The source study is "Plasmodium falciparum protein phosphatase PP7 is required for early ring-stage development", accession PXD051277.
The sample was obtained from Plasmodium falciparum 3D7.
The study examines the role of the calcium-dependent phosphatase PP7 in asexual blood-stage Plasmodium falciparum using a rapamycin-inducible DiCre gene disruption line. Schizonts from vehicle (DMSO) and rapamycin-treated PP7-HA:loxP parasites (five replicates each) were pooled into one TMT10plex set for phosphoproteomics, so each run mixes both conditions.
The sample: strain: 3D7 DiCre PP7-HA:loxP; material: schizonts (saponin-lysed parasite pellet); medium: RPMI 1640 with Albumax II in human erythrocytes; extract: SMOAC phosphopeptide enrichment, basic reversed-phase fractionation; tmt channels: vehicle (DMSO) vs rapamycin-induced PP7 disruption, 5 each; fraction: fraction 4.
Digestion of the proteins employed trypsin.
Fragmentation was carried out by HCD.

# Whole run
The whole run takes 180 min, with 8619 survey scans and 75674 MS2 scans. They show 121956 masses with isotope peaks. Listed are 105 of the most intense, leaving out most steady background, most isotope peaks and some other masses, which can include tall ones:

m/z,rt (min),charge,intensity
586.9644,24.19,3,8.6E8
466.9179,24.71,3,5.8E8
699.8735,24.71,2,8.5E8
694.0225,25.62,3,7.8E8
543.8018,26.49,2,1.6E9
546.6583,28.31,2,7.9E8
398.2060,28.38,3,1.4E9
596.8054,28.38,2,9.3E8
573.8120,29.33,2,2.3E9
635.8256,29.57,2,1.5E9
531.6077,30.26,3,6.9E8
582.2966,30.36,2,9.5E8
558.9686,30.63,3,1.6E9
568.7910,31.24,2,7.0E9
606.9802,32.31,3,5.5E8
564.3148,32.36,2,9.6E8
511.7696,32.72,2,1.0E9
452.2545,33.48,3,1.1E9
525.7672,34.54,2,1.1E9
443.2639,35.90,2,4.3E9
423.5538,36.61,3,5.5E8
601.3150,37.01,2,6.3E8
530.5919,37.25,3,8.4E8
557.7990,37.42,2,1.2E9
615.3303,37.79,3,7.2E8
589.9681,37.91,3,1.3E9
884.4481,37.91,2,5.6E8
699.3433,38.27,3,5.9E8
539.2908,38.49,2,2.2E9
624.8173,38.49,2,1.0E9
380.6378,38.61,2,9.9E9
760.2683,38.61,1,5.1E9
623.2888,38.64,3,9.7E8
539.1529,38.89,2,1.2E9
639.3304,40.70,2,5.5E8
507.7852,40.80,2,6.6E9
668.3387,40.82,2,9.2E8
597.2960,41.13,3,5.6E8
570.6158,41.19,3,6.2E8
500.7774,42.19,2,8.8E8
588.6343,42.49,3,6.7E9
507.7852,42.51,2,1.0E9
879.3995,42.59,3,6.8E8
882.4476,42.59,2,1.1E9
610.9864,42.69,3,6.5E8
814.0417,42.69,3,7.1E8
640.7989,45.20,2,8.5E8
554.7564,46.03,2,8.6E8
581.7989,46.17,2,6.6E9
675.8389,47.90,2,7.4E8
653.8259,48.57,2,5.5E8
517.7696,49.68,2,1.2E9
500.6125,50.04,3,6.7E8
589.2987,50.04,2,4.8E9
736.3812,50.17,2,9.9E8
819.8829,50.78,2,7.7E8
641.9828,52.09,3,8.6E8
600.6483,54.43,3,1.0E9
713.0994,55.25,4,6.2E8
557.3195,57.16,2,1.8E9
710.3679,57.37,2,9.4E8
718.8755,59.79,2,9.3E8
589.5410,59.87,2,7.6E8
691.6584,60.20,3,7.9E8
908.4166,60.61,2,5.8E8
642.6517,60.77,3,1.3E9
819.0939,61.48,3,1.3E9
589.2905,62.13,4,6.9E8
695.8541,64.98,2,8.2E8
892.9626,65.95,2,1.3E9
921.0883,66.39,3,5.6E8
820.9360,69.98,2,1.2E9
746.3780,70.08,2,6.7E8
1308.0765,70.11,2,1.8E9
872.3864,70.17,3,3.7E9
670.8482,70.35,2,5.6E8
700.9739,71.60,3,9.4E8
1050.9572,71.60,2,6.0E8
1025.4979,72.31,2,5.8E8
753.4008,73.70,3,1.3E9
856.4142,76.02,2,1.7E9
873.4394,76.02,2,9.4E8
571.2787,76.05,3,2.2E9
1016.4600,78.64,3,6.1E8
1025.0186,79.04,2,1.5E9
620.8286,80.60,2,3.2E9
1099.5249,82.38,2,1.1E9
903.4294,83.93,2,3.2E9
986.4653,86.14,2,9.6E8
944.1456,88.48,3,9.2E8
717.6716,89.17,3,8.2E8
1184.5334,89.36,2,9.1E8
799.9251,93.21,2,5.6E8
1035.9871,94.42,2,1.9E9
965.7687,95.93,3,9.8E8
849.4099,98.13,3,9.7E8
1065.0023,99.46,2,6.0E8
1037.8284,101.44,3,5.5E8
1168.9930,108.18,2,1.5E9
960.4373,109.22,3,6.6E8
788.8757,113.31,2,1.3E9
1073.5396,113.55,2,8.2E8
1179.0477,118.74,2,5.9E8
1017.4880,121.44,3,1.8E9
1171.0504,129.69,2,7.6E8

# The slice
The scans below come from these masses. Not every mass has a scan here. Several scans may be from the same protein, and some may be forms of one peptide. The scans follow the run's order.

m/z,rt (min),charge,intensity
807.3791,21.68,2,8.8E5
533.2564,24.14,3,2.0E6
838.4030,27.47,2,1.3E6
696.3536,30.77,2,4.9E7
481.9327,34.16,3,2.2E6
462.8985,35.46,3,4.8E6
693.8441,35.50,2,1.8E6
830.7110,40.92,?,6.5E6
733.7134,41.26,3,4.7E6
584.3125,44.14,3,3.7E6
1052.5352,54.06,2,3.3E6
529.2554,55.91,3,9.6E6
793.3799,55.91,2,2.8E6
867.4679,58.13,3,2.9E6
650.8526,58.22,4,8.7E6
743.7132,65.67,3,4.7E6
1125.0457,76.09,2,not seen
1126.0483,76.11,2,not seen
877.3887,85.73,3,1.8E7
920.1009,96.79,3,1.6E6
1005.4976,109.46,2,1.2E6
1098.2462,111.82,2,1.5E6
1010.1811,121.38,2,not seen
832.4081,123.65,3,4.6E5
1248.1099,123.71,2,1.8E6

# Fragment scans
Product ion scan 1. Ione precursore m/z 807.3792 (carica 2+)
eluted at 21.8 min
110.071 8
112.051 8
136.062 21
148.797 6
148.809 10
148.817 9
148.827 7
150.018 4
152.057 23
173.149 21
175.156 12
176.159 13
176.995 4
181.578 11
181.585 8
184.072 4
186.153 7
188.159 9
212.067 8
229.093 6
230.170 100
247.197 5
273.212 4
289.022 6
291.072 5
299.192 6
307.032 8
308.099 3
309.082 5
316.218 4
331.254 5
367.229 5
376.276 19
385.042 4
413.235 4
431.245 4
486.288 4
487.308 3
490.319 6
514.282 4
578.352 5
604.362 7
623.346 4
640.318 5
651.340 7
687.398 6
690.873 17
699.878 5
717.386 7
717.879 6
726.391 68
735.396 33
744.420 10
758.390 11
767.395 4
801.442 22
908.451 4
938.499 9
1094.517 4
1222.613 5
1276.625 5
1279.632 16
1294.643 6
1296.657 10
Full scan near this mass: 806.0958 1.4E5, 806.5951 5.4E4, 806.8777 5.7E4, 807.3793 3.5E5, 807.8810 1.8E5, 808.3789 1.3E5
ID: (+229.16)-S(+79.97)NTHGGM(+15.99)NNK(+229.16), 0.45; (+229.16)-SNT(+79.97)HGGM(+15.99)NNK(+229.16), 0.45
From: EMP1-trafficking protein (PF3D7_0730900, Q8IBF2)
Peak annotations under the best match:
Imm-H	110.071
whole tag	230.170
y1	376.276
b2-H3PO4	413.235
y2	490.319
b3-H3PO4	514.282
y3	604.362
b4-H3PO4	651.340
y4-CH4SO	687.398
y5-CH4SO	744.420
parent-H3PO4 2+	758.390
y6-CH4SO	801.442
y7-CH4SO	938.499

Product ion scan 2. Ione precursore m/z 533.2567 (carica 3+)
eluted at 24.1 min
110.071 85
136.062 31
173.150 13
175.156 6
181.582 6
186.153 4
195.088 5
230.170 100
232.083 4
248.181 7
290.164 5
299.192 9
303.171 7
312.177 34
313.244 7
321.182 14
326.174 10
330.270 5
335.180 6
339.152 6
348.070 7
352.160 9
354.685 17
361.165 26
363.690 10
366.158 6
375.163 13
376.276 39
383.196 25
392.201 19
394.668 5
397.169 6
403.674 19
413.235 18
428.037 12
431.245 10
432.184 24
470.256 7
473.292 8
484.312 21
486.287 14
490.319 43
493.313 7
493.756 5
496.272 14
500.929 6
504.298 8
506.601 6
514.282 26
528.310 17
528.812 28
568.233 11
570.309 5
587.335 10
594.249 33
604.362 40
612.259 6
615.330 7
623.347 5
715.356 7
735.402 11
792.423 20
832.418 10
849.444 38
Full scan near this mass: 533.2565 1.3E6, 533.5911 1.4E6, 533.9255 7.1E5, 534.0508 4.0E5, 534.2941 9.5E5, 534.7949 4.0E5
ID: (+229.16)-S(+79.97)NTHGGMNNK(+229.16), 0.99
From: EMP1-trafficking protein (PF3D7_0730900, Q8IBF2)
Peak annotations:
Imm-H	110.071
internal-HG	195.088
whole tag	230.170
b4-H3PO4 2+	326.174
b5-H3PO4 2+	354.685
b4-H2O 2+	366.158
b4 2+	375.163
y1	376.276
b6-H3PO4 2+	383.196
b5-H2O 2+	394.668
b1	397.169
b5 2+	403.674
b2-H3PO4	413.235
b6 2+	432.184
y2-NH3	473.292
y2	490.319
y7 2+	493.756
b3-H3PO4	514.282
y3-NH3	587.335
b3-H2O	594.249
y3	604.362
b3	612.259
y4	735.402
y5	792.423
y6-NH3	832.418
y6	849.444

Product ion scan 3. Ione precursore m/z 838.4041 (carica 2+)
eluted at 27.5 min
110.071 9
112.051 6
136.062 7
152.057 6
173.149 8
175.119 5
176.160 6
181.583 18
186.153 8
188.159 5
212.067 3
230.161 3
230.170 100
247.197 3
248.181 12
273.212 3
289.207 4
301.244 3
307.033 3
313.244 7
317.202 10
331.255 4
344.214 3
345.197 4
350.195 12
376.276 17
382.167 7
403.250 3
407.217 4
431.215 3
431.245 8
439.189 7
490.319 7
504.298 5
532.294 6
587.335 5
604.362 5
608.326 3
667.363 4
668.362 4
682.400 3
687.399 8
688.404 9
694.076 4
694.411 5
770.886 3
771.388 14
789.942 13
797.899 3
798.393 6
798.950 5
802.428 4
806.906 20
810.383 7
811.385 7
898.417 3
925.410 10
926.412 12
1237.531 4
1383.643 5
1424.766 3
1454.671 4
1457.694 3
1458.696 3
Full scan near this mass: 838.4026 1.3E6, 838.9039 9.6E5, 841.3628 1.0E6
ID: (+229.16)-SNTYDDM(+15.99)NNK(+229.16), 0.99
From: EMP1-trafficking protein (PF3D7_0730900, Q8IBF2)
Peak annotations:
whole tag	230.170
a1	289.207
b1	317.202
y1	376.276
a2	403.250
b2	431.245
y2	490.319
a3	504.298
b3	532.294
y3-NH3	587.335
y3	604.362
y4-CH4SO	687.399
y5-CH4SO	802.428
b5	810.383
b6	925.410

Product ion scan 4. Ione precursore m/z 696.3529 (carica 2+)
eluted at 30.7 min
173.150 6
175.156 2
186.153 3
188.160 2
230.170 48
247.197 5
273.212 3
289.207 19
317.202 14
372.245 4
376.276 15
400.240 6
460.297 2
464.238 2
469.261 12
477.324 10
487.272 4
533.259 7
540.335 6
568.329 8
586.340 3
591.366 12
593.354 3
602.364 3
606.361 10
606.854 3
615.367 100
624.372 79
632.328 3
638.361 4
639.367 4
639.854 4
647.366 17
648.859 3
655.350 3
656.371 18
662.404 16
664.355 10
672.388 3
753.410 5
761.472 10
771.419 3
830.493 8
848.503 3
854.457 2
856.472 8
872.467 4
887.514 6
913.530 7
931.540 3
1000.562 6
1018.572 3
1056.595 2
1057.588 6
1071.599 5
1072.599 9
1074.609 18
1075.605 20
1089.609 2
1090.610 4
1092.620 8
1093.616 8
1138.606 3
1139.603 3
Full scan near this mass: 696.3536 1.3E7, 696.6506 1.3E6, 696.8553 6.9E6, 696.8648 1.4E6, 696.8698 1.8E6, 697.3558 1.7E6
ID: (+229.16)-SM(+15.99)S(+79.97)VANTK(+229.16), 0.99
From: EMP1-trafficking protein (PF3D7_0730900, Q8IBF2)
Peak annotations:
whole tag	230.170
a1	289.207
b1	317.202
y1	376.276
b2-CH4SO	400.240
y2-NH3	460.297
b2	464.238
y2	477.324
b3-H3PO4	533.259
y3	591.366
b4-H3PO4	632.328
parent-H3PO4 2+	647.366
y4	662.404
parent-CH4SO 2+	664.355
y5	761.472
y6-H3PO4	830.493

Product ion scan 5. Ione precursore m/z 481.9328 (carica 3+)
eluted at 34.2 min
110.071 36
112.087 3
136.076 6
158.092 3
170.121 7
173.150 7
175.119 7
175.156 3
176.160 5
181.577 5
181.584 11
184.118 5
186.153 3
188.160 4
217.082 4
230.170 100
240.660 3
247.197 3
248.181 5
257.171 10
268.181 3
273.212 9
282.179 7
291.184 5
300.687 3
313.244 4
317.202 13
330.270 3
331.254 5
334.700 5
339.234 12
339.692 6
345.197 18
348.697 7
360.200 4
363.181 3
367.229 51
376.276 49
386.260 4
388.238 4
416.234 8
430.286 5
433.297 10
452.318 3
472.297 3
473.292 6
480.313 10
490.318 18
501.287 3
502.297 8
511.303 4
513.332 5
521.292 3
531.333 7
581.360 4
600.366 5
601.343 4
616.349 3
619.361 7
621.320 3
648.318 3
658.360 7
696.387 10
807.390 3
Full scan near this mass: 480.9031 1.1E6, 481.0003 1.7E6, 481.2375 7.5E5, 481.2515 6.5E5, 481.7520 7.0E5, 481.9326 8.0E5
ID: (+229.16)-HLTDEENK(+229.16), 0.99
From: EMP1-trafficking protein (PF3D7_0730900, Q8IBF2)
Peak annotations:
Imm-H	110.071
b1 2+	184.118
internal-TD	217.082
whole tag	230.170
b2 2+	240.660
b3-H2O 2+	282.179
b3 2+	291.184
a1	339.234
b4-H2O 2+	339.692
b4 2+	348.697
b1	367.229
y1	376.276
a2	452.318
y2-NH3	473.292
b2	480.313
y2	490.318
b3	581.360
y3	619.361
b4	696.387

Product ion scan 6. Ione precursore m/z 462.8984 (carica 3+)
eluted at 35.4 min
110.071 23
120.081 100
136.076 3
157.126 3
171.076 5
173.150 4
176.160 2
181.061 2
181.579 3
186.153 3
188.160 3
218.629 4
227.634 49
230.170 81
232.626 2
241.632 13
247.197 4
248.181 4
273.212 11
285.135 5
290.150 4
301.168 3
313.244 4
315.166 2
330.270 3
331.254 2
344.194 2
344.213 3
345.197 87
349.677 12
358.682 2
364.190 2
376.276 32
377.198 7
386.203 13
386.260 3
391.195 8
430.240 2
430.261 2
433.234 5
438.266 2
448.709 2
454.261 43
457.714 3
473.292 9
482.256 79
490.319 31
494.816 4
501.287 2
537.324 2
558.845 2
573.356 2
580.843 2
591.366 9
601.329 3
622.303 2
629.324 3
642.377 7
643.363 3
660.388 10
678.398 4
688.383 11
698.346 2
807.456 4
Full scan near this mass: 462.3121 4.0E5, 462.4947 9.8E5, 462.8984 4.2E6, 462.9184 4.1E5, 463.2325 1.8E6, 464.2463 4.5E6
ID: (+229.16)-DHFS(+79.97)TNK(+229.16), 0.98
From: PH domain-containing protein (PF3D7_1019600, Q8IJK6)
Peak annotations:
Imm-H	110.071
Imm-F	120.081
whole tag	230.170
b2-H2O 2+	232.626
b2 2+	241.632
internal-HF	285.135
b3 2+	315.166
b1	345.197
b4-H3PO4 2+	349.677
y1	376.276
parent-H3PO4 3+	430.240
a2	454.261
y2-NH3	473.292
b2	482.256
y2	490.319
y3-H2O	573.356
y3	591.366
a3	601.329
b3	629.324
y4-H3PO4	660.388
b4-H3PO4	698.346
y5-H3PO4	807.456

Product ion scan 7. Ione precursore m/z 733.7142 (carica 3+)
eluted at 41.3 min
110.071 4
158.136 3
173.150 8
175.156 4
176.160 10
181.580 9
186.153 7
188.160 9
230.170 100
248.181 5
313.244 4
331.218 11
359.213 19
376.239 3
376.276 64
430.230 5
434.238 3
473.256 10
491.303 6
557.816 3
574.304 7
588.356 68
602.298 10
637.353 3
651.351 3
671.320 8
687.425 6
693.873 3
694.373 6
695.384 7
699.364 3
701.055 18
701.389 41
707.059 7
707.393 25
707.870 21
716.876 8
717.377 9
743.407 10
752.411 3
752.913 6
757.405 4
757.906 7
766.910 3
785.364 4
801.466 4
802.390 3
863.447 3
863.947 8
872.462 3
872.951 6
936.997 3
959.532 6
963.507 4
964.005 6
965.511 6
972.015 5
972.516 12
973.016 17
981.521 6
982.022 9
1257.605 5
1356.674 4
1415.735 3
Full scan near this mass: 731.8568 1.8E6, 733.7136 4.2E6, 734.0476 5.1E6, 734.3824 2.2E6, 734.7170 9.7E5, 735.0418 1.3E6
ID: (+229.16)-ENES(+79.97)NK(+229.16)GTNVPDK(+229.16), 0.98
From: EMP1-trafficking protein (PF3D7_0730900, Q8IBF2)
Peak annotations:
whole tag	230.170
a1	331.218
b1	359.213
y1	376.276
b2	473.256
y2	491.303
a3	574.304
y3	588.356
b3	602.298
b4-H3PO4	671.320
y4	687.425
parent-H3PO4 3+	701.055
parent-H3PO4 3+ isotope	701.389
b9-H3PO4 2+	707.870
b10-H3PO4 2+	757.405
b10-H3PO4 2+ isotope	757.906
b5-H3PO4	785.364
y5	801.466
b12-H3PO4 2+	863.447
y11 2+	863.947
y7	959.532

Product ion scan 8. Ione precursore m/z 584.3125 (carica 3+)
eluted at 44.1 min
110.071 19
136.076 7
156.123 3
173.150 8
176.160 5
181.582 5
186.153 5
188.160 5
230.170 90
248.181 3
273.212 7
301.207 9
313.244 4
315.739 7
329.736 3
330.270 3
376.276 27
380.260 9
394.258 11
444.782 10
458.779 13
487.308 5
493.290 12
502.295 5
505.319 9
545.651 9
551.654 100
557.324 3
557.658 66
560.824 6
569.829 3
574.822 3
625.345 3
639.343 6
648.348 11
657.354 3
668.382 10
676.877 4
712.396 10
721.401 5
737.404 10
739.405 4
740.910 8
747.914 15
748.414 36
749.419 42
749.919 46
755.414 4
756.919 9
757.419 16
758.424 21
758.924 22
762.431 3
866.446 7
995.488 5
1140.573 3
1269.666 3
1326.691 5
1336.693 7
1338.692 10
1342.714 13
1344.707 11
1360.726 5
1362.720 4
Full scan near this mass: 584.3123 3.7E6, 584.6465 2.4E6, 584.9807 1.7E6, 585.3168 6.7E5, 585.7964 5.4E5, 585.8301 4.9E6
ID: (+229.16)-AK(+229.16)EES(+79.97)YEK(+229.16), 0.99
From: U3 small nucleolar ribonucleoprotein protein MPP10, putative (PF3D7_1027100, Q8IJD2)
Peak annotations:
Imm-Y	136.076
whole tag	230.170
a1	273.212
b1	301.207
b2 2+	329.736
y1	376.276
b3 2+	394.258
b4 2+	458.779
y2-H2O	487.308
b5-H3PO4 2+	493.290
y2	505.319
parent-H3PO4 3+	551.654
b6-H3PO4 2+	574.822
b7-H3PO4 2+	639.343
y3	668.382
y7-H3PO4 2+	676.877
y4-H3PO4	737.404
y5-H3PO4	866.446
y6-H3PO4	995.488

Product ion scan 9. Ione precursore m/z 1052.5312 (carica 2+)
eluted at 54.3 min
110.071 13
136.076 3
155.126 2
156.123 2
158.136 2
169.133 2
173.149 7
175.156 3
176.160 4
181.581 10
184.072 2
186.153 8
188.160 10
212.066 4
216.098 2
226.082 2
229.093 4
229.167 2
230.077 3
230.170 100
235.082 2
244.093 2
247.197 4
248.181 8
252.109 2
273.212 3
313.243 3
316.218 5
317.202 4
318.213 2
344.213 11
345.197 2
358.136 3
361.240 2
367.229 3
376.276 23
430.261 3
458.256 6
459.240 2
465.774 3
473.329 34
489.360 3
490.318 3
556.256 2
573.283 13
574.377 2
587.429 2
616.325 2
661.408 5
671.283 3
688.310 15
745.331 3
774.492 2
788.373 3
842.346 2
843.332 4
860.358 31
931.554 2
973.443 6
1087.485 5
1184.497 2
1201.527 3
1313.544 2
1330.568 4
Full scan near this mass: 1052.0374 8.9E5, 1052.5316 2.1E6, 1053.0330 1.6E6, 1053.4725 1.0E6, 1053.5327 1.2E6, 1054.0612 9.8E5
ID: (+229.16)-NNDDGDINNEISTPK(+229.16), 0.99
From: EMP1-trafficking protein (PF3D7_0730900, Q8IBF2)
Peak annotations:
internal-NE-CO	216.098
internal-NE-H2O	226.082
internal-NN	229.093
internal-ND	230.077
whole tag	230.170
internal-NE	244.093
a1	316.218
b1	344.213
internal-NNE	358.136
y1	376.276
a2	430.261
b2	458.256
y2	473.329
b3-NH3	556.256
b3	573.283
y3	574.377
y4	661.408
b4-NH3	671.283
b4	688.310
b5	745.331
y5	774.492
b6-H2O	842.346
b6-NH3	843.332
b6	860.358
b7	973.443
b8	1087.485
b9-NH3	1184.497
b9	1201.527
b10-NH3	1313.544
b10	1330.568

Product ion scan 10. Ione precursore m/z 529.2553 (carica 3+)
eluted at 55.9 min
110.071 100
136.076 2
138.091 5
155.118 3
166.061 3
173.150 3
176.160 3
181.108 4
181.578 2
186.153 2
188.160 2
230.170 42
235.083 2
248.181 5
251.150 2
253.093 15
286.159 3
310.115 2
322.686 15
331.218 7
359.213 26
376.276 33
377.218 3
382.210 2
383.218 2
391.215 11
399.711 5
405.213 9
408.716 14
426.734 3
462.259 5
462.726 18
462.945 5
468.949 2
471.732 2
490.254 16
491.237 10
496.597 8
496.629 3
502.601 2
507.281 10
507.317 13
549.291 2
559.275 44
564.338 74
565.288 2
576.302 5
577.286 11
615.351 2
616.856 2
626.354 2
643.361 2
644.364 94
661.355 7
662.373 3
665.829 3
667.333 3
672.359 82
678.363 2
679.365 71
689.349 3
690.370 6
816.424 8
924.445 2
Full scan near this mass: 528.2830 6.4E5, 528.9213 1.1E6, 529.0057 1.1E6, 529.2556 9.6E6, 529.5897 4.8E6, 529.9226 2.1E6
ID: (+229.16)-EMS(+79.97)IHDGMK(+229.16), 0.99
From: EMP1-trafficking protein (PF3D7_0730900, Q8IBF2)
Peak annotations:
Imm-H	110.071
whole tag	230.170
internal-IH	251.150
internal-HD	253.093
internal-HDG	310.115
a1	331.218
b1	359.213
y1	376.276
y5-H2O 2+	399.711
b5-H3PO4 2+	405.213
y5 2+	408.716
a2	462.259
b6-H3PO4 2+	462.726
b2	490.254
b7-H3PO4 2+	491.237
parent-H3PO4 3+	496.597
y2	507.317
b3-H3PO4	559.275
y3	564.338
y8-H3PO4 2+	565.288
y4-H2O	661.355
b4-H3PO4	672.359
y4	679.365
y5	816.424
b6-H3PO4	924.445

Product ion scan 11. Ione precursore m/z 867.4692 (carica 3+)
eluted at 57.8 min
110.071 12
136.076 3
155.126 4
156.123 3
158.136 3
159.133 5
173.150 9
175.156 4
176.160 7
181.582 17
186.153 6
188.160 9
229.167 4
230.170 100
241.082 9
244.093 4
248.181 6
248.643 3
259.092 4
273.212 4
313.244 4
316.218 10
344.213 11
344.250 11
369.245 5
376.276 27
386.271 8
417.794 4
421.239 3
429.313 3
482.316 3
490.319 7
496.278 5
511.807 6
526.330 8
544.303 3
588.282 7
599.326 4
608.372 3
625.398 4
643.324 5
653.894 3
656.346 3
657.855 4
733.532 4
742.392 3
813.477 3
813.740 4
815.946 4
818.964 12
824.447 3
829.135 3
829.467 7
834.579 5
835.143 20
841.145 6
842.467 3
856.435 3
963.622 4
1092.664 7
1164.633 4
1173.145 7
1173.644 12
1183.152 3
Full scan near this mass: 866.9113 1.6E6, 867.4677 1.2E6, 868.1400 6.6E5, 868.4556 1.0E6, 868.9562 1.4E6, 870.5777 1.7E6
ID: (+229.16)-RAS(+79.97)VSEINENVEETK(+229.16)K(+229.16), 0.70; (+229.16)-RASVS(+79.97)EINENVEETK(+229.16)K(+229.16), 0.25
From: EMP1-trafficking protein (PF3D7_0730900, Q8IBF2)
Peak annotations under the best match:
whole tag	230.170
y1	376.276
b1	386.271
y3 2+	417.794
b6-H3PO4 2+	421.239
a2	429.313
y4 2+	482.316
b3-H3PO4	526.330
b9-H3PO4 2+	599.326
b4-H3PO4	625.398
b10-H3PO4 2+	656.346
y2	733.532
y3	834.579
y4	963.622
y5	1092.664

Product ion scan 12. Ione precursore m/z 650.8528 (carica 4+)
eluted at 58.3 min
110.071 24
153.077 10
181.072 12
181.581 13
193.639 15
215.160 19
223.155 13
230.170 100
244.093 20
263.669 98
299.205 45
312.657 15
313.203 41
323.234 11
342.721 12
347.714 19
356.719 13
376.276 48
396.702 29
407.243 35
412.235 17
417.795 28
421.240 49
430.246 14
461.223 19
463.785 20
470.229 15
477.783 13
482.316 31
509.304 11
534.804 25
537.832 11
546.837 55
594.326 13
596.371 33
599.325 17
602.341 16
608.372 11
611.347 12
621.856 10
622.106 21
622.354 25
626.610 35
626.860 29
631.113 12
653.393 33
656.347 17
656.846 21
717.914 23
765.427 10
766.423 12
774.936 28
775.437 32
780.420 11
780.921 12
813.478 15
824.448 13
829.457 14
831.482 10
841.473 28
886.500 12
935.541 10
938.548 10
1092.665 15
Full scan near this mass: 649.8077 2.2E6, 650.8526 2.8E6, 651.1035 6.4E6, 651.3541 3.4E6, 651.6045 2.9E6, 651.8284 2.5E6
ID: (+229.16)-RAS(+79.97)VSEINENVEETK(+229.16)K(+229.16), 0.99
From: EMP1-trafficking protein (PF3D7_0730900, Q8IBF2)
Peak annotations:
b1 2+	193.639
whole tag	230.170
internal-NE	244.093
b3-H3PO4 2+	263.669
b3 2+	312.657
b4-H3PO4 2+	313.203
b5-H3PO4 2+	356.719
y1	376.276
b5-H2O 2+	396.702
y3 2+	417.795
b6-H3PO4 2+	421.240
b6-H2O 2+	461.223
b6 2+	470.229
b7-H3PO4 2+	477.783
y4 2+	482.316
b8-H3PO4 2+	534.804
y5-H2O 2+	537.832
y5 2+	546.837
y6 2+	596.371
b9-H3PO4 2+	599.325
y7 2+	653.393
b10-H3PO4 2+	656.347
b10-H3PO4 2+ isotope	656.846
y8 2+	717.914
y9-NH3 2+	766.423
y9 2+	774.936
y9 2+ isotope	775.437
y10 2+	831.482
b6-H3PO4	841.473
y5	1092.665

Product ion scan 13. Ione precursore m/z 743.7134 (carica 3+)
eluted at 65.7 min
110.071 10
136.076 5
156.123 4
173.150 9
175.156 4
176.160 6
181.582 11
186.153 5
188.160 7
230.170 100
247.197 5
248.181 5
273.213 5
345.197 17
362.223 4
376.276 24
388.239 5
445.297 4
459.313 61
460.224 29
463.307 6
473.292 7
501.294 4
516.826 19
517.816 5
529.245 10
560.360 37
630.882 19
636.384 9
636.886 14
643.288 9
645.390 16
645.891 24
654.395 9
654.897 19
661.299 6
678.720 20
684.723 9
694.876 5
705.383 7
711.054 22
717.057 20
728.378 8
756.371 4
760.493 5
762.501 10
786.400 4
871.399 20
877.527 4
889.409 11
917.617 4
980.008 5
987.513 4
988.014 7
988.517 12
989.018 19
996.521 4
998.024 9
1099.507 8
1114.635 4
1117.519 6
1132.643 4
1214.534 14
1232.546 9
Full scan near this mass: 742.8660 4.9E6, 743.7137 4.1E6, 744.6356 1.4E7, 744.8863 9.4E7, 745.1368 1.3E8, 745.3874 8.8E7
ID: (+229.16)-DDS(+79.97)NIDLDDK(+229.16)PSK(+229.16), 0.99
From: Transcriptional coactivator ADA2 (PF3D7_1014600, Q8IJP9)
Peak annotations:
whole tag	230.170
b1	345.197
y1	376.276
y2-H2O	445.297
y4 2+	459.313
b2	460.224
y2	463.307
y5 2+	516.826
b3-H3PO4	529.245
y3	560.360
y7 2+	630.882
b4-H3PO4	643.288
parent-H3PO4 3+	711.054
b5-H3PO4	756.371
b10-H3PO4 2+	786.400
b6-H3PO4	871.399
y4	917.617
b8-H3PO4	1099.507
b9-H3PO4	1214.534

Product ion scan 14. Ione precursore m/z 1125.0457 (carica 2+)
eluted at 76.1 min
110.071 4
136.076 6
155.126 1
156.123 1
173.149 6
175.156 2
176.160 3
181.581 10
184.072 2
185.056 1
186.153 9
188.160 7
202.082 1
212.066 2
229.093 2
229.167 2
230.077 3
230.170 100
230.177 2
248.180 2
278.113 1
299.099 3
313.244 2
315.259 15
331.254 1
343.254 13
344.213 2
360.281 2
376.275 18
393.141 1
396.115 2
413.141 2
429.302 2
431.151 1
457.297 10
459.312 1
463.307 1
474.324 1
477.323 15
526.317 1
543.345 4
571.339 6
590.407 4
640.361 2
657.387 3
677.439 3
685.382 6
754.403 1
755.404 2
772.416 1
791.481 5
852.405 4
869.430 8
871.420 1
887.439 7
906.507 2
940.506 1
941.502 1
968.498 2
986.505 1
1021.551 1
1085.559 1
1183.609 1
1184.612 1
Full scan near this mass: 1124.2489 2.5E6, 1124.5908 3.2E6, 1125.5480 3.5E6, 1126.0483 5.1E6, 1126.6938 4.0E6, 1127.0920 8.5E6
ID: (+229.16)-INNNSDVY(+79.97)NDNSITK(+229.16), 0.95
From: Transcriptional coactivator ADA2 (PF3D7_1014600, Q8IJP9)
Peak annotations:
Imm-Y	136.076
whole tag	230.170
a1	315.259
b1	343.254
y1	376.275
a2	429.302
internal-NNSD	431.151
b2	457.297
y2-H2O	459.312
y2	477.323
a3	543.345
b3	571.339
y3	590.407
a4	657.387
y4	677.439
b4	685.382
b5-H2O	754.403
b5	772.416
y5	791.481
b6-H2O	869.430
b6	887.439
y6	906.507
b7-H2O	968.498
b7	986.505

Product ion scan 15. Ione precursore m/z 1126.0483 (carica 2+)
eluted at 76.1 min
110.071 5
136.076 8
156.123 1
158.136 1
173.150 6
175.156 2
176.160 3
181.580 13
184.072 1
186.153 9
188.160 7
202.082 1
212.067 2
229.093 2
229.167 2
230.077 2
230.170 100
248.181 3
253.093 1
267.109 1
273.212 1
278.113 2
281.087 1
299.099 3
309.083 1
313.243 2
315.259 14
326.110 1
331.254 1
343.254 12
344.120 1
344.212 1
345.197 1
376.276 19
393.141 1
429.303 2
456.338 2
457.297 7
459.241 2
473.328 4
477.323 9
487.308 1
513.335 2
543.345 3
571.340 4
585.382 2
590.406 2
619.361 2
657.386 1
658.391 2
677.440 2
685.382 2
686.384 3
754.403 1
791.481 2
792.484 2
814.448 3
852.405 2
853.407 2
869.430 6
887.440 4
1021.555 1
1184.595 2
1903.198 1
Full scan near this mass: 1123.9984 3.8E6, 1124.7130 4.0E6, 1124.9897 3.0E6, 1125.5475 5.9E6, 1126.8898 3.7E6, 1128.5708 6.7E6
ID: (+229.16)-INNNSDVY(+79.97)NDNSITK(+229.16) via the M+2 peak, 0.95
From: Transcriptional coactivator ADA2 (PF3D7_1014600, Q8IJP9)
Peak annotations:
Imm-Y	136.076
whole tag	230.170
a1	315.259
b1	343.254
internal-NDN	344.120
y1	376.276
a2	429.303
b2	457.297
y2	477.323
a3	543.345
b3	571.340
y3	590.406
a4	657.386
a4 isotope	658.391
y4	677.440
b4	685.382
b4 isotope	686.384
b5-H2O	754.403
y5	791.481
y5 isotope	792.484
b6-H2O	869.430
b6	887.440

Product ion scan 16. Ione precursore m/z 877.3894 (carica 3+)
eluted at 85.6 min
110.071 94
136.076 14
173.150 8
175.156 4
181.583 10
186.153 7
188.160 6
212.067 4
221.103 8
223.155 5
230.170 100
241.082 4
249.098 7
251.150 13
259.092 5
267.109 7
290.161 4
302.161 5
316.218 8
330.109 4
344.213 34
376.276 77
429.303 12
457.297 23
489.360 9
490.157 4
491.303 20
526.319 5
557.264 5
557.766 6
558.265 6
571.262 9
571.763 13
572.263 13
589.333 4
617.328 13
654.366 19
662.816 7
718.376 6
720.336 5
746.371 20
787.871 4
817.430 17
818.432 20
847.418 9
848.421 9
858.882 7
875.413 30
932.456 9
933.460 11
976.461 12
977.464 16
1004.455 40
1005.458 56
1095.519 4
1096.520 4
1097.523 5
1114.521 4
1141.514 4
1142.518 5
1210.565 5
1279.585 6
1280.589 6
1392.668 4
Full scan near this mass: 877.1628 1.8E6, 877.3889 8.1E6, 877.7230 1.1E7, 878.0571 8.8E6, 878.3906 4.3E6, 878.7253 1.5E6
ID: (+229.16)-NIC(+57.02)EEEHLS(+79.97)NYDYYDK(+229.16), 0.95; (+229.16)-NIC(+57.02)EEEHLSNY(+79.97)DYYDK(+229.16), 0.05
From: PH domain-containing protein (PF3D7_1019600, Q8IJK6)
Peak annotations under the best match:
Imm-H	110.071
Imm-Y	136.076
internal-HL-CO	223.155
whole tag	230.170
internal-EE-H2O	241.082
internal-EH-H2O	249.098
internal-HL	251.150
internal-EE	259.092
internal-EH	267.109
a1	316.218
b1	344.213
y1	376.276
a2	429.303
b2	457.297
y2	491.303
b7 2+	571.262
a3	589.333
b3	617.328
y3	654.366
a4	718.376
b4	746.371
y4	817.430
a5	847.418
a5 isotope	848.421
b5	875.413
y5	932.456
a6	976.461
b6	1004.455
y6	1095.519
y6 isotope	1096.520
y6 2nd isotope	1097.523
b7	1141.514
b7 isotope	1142.518

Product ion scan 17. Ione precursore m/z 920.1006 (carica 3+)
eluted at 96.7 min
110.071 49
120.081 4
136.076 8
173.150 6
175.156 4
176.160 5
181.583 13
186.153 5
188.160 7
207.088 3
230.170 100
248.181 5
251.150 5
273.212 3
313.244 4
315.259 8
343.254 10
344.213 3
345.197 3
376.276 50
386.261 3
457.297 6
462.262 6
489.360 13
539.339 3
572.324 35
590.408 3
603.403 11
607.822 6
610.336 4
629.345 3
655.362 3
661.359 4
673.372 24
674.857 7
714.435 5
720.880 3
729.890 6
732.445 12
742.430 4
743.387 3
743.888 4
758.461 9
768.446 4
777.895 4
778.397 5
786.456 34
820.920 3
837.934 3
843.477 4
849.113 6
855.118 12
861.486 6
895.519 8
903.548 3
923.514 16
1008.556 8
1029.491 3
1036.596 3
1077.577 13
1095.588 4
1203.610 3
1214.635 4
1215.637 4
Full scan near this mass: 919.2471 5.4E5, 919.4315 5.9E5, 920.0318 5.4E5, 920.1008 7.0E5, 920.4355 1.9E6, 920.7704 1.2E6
ID: (+229.16)-INDTLHIS(+79.97)NEHS(+79.97)FEENIK(+229.16), 0.99
From: non-specific serine/threonine protein kinase (PF3D7_1230900, A0A144A2N6)
Peak annotations:
Imm-H	110.071
Imm-F	120.081
whole tag	230.170
internal-LH	251.150
a1	315.259
b1	343.254
y1	376.276
b2	457.297
b6 2+	462.262
y2	489.360
b3	572.324
y3	603.403
y8-H3PO4 2+	607.822
b9-H3PO4 2+	610.336
b4-H2O	655.362
b4	673.372
b10-H3PO4 2+	674.857
y4-H2O	714.435
y4	732.445
b11-H3PO4 2+	743.387
b11-H3PO4 2+ isotope	743.888
a5	758.461
b5-H2O	768.446
b5	786.456
y5-H2O	843.477
y5	861.486
a6	895.519
b6	923.514
y6	1008.556
b7	1036.596
y7-H3PO4	1077.577
y8-H3PO4	1214.635
y8-H3PO4 isotope	1215.637

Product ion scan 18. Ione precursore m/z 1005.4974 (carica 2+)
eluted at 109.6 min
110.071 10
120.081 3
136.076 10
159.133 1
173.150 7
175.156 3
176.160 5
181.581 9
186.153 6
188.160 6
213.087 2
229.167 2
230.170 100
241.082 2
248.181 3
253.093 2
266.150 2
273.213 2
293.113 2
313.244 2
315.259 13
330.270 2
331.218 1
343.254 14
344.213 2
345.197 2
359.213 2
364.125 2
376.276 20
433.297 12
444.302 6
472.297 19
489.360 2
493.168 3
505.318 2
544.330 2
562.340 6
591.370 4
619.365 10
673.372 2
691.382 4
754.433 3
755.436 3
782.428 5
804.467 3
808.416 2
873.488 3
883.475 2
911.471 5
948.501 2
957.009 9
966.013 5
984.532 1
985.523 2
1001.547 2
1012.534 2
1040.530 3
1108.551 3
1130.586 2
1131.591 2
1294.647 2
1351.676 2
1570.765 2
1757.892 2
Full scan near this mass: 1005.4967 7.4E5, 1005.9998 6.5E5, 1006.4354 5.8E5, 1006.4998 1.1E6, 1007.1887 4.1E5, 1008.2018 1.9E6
ID: (+229.16)-IEFYEQS(+79.97)LEEGK(+229.16), 0.99
From: PH domain-containing protein (PF3D7_1019600, Q8IJK6)
Peak annotations:
Imm-F	120.081
Imm-Y	136.076
whole tag	230.170
a1	315.259
b1	343.254
y1	376.276
y2	433.297
a2	444.302
b2	472.297
y3-H2O	544.330
y3	562.340
a3	591.370
b3	619.365
y4-H2O	673.372
y4	691.382
a4	754.433
b4	782.428
y5	804.467
y6-H3PO4	873.488
a5	883.475
b5	911.471
y7-H3PO4	1001.547
b7-H3PO4	1108.551
y8-H3PO4	1130.586

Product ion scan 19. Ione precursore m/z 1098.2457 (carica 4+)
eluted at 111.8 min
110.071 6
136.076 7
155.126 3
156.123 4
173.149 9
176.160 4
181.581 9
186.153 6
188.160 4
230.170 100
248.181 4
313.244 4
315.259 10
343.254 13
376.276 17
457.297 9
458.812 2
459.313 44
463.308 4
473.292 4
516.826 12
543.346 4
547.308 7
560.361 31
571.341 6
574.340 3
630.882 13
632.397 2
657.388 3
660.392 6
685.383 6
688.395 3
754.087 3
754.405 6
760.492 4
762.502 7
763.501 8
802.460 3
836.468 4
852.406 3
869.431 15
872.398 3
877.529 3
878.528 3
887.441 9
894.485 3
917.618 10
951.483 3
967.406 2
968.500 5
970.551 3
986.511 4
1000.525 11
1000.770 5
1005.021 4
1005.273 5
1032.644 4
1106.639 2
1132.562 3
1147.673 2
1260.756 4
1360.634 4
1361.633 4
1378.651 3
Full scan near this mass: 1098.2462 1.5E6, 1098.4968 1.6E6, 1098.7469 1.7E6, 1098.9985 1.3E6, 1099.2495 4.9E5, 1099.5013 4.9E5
Relative to scan 14, this peptide measures about 2140.88 Da heavier. Recurring here: that scan's b1, b2, b3, b4 and y1.
ID: (+229.16)-INNNS(+79.97)DVYNDNS(+79.97)IT(+79.97)K(+229.16)DDS(+79.97)NIDLDDK(+229.16)PSK(+229.16), 0.80; (+229.16)-INNNS(+79.97)DVY(+79.97)NDNS(+79.97)ITK(+229.16)DDS(+79.97)NIDLDDK(+229.16)PSK(+229.16), 0.05
From: Transcriptional coactivator ADA2 (PF3D7_1014600, Q8IJP9)
Peak annotations under the best match:
Imm-Y	136.076
whole tag	230.170
a1	315.259
b1	343.254
y1	376.276
b2	457.297
y4 2+	459.313
y2	463.308
internal-K(+229.16)D	473.292
y5 2+	516.826
a3	543.346
y3	560.361
b3	571.341
y6 2+	574.340
y7 2+	630.882
a4	657.388
b4	685.383
y8 2+	688.395
b5-H3PO4	754.405
y11-H3PO4 2+	836.468
b6-H3PO4	869.431
y4	917.618
b6	967.406
b7-H3PO4	968.500
y5	1032.644
y6	1147.673
y7	1260.756
b10-H3PO4	1360.634
b10-H3PO4 isotope	1361.633

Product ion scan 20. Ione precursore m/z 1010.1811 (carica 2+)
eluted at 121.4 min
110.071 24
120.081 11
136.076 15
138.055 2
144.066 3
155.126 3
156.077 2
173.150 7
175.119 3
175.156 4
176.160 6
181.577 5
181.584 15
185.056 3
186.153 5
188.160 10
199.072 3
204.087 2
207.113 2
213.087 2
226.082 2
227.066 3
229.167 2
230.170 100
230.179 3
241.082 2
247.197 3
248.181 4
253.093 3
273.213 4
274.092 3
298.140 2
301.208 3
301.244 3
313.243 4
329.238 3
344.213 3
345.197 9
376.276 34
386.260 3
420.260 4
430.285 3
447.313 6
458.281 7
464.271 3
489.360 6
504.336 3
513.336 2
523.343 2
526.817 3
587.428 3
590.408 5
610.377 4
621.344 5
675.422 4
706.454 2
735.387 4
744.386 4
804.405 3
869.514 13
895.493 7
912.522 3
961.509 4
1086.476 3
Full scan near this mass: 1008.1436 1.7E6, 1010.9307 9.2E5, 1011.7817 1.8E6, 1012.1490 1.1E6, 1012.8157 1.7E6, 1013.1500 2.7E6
ID: unknown

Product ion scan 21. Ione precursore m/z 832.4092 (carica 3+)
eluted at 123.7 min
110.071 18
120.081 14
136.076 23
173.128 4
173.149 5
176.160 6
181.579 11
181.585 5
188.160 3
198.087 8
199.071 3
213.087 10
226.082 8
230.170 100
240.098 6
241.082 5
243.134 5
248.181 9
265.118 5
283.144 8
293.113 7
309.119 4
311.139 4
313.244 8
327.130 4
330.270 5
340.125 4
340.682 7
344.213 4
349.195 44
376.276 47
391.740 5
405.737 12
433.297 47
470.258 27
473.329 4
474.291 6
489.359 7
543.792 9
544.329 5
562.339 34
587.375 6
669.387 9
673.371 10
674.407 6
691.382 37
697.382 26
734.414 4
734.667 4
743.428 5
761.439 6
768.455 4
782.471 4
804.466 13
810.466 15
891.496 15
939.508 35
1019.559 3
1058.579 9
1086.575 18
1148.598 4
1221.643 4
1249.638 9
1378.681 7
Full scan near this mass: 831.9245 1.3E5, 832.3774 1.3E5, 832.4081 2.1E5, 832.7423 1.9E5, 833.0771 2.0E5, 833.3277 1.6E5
Compared with scan 18, the neutral mass is about 485.23 Da heavier. Shared peaks include that scan's y1, y2, y3, y4 and y5.
ID: (+42.01)-S(+79.97)NNK(+229.16)IEFYEQSLEEGK(+229.16), 0.99
From: PH domain-containing protein (PF3D7_1019600, Q8IJK6)
Peak annotations:
Imm-F	120.081
Imm-Y	136.076
b2-H3PO4	226.082
whole tag	230.170
internal-IE	243.134
internal-YE-CO	265.118
internal-FY-CO	283.144
internal-YE	293.113
internal-FY	311.139
b3-H3PO4	340.125
b4-H3PO4 2+	349.195
y1	376.276
b5-H3PO4 2+	405.737
y2	433.297
b6-H3PO4 2+	470.258
b7-H3PO4 2+	543.792
y3-H2O	544.329
y3	562.339
y4-H2O	673.371
y4	691.382
b4-H3PO4	697.382
y5	804.466
b5-H3PO4	810.466
y6	891.496
b6-H3PO4	939.508
y7	1019.559
y14 2+	1086.575
y8	1148.598
b8-H3PO4	1249.638
b9-H3PO4	1378.681

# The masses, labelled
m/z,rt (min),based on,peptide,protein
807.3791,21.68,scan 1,(+229.16)-S(+79.97)NTHGGM(+15.99)NNK(+229.16) (site uncertain),EMP1-trafficking protein (Q8IBF2)
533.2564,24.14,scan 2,(+229.16)-S(+79.97)NTHGGMNNK(+229.16),EMP1-trafficking protein (Q8IBF2)
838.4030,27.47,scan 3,(+229.16)-SNTYDDM(+15.99)NNK(+229.16),EMP1-trafficking protein (Q8IBF2)
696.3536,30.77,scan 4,(+229.16)-SM(+15.99)S(+79.97)VANTK(+229.16),EMP1-trafficking protein (Q8IBF2)
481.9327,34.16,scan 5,(+229.16)-HLTDEENK(+229.16),EMP1-trafficking protein (Q8IBF2)
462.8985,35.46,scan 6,(+229.16)-DHFS(+79.97)TNK(+229.16),PH domain-containing protein (Q8IJK6)
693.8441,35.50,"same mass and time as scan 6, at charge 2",(+229.16)-DHFS(+79.97)TNK(+229.16),PH domain-containing protein (Q8IJK6)
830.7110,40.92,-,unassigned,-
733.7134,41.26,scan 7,(+229.16)-ENES(+79.97)NK(+229.16)GTNVPDK(+229.16),EMP1-trafficking protein (Q8IBF2)
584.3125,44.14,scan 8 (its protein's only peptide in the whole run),(+229.16)-AK(+229.16)EES(+79.97)YEK(+229.16),"U3 small nucleolar ribonucleoprotein protein MPP10, putative (Q8IJD2) (rests on one peptide)"
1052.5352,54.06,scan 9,(+229.16)-NNDDGDINNEISTPK(+229.16),EMP1-trafficking protein (Q8IBF2)
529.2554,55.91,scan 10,(+229.16)-EMS(+79.97)IHDGMK(+229.16),EMP1-trafficking protein (Q8IBF2)
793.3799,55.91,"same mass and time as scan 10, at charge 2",(+229.16)-EMS(+79.97)IHDGMK(+229.16),EMP1-trafficking protein (Q8IBF2)
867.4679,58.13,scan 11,(+229.16)-RAS(+79.97)VSEINENVEETK(+229.16)K(+229.16) (site uncertain),EMP1-trafficking protein (Q8IBF2)
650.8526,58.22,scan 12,(+229.16)-RAS(+79.97)VSEINENVEETK(+229.16)K(+229.16),EMP1-trafficking protein (Q8IBF2)
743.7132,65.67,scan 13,(+229.16)-DDS(+79.97)NIDLDDK(+229.16)PSK(+229.16),Transcriptional coactivator ADA2 (Q8IJP9)
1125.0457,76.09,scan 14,(+229.16)-INNNSDVY(+79.97)NDNSITK(+229.16),Transcriptional coactivator ADA2 (Q8IJP9)
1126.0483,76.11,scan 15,(+229.16)-INNNSDVY(+79.97)NDNSITK(+229.16) via the M+2 peak,Transcriptional coactivator ADA2 (Q8IJP9)
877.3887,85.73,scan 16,(+229.16)-NIC(+57.02)EEEHLS(+79.97)NYDYYDK(+229.16) (site uncertain),PH domain-containing protein (Q8IJK6)
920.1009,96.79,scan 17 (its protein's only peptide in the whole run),(+229.16)-INDTLHIS(+79.97)NEHS(+79.97)FEENIK(+229.16),non-specific serine/threonine protein kinase (A0A144A2N6) (rests on one peptide)
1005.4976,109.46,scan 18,(+229.16)-IEFYEQS(+79.97)LEEGK(+229.16),PH domain-containing protein (Q8IJK6)
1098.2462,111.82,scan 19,(+229.16)-INNNS(+79.97)DVYNDNS(+79.97)IT(+79.97)K(+229.16)DDS(+79.97)NIDLDDK(+229.16)PSK(+229.16) (site uncertain),Transcriptional coactivator ADA2 (Q8IJP9)
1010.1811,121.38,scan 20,unassigned,-
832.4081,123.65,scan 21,(+42.01)-S(+79.97)NNK(+229.16)IEFYEQSLEEGK(+229.16),PH domain-containing protein (Q8IJK6)
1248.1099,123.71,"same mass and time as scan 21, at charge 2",(+42.01)-S(+79.97)NNK(+229.16)IEFYEQSLEEGK(+229.16),PH domain-containing protein (Q8IJK6)

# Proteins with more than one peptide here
- Scans 1, 2, 3, 4, 5, 7, 9, 10, 11 and 12: 8 peptides of EMP1-trafficking protein (PF3D7_0730900, Q8IBF2). These scans cover residues 334-343, 400-409, 599-613, 1089-1096, 1140-1155, 1165-1172, 1176-1184 and 1794-1806 of its 2110 residues.
- Scans 6, 16, 18 and 21: 4 peptides of PH domain-containing protein (PF3D7_1019600, Q8IJK6). These scans cover residues 2-17 and 899-921 of its 1210 residues.
- Scans 13, 14, 15 and 19: 3 peptides of Transcriptional coactivator ADA2 (PF3D7_1014600, Q8IJP9). These scans cover residues 2475-2502 of its 2578 residues.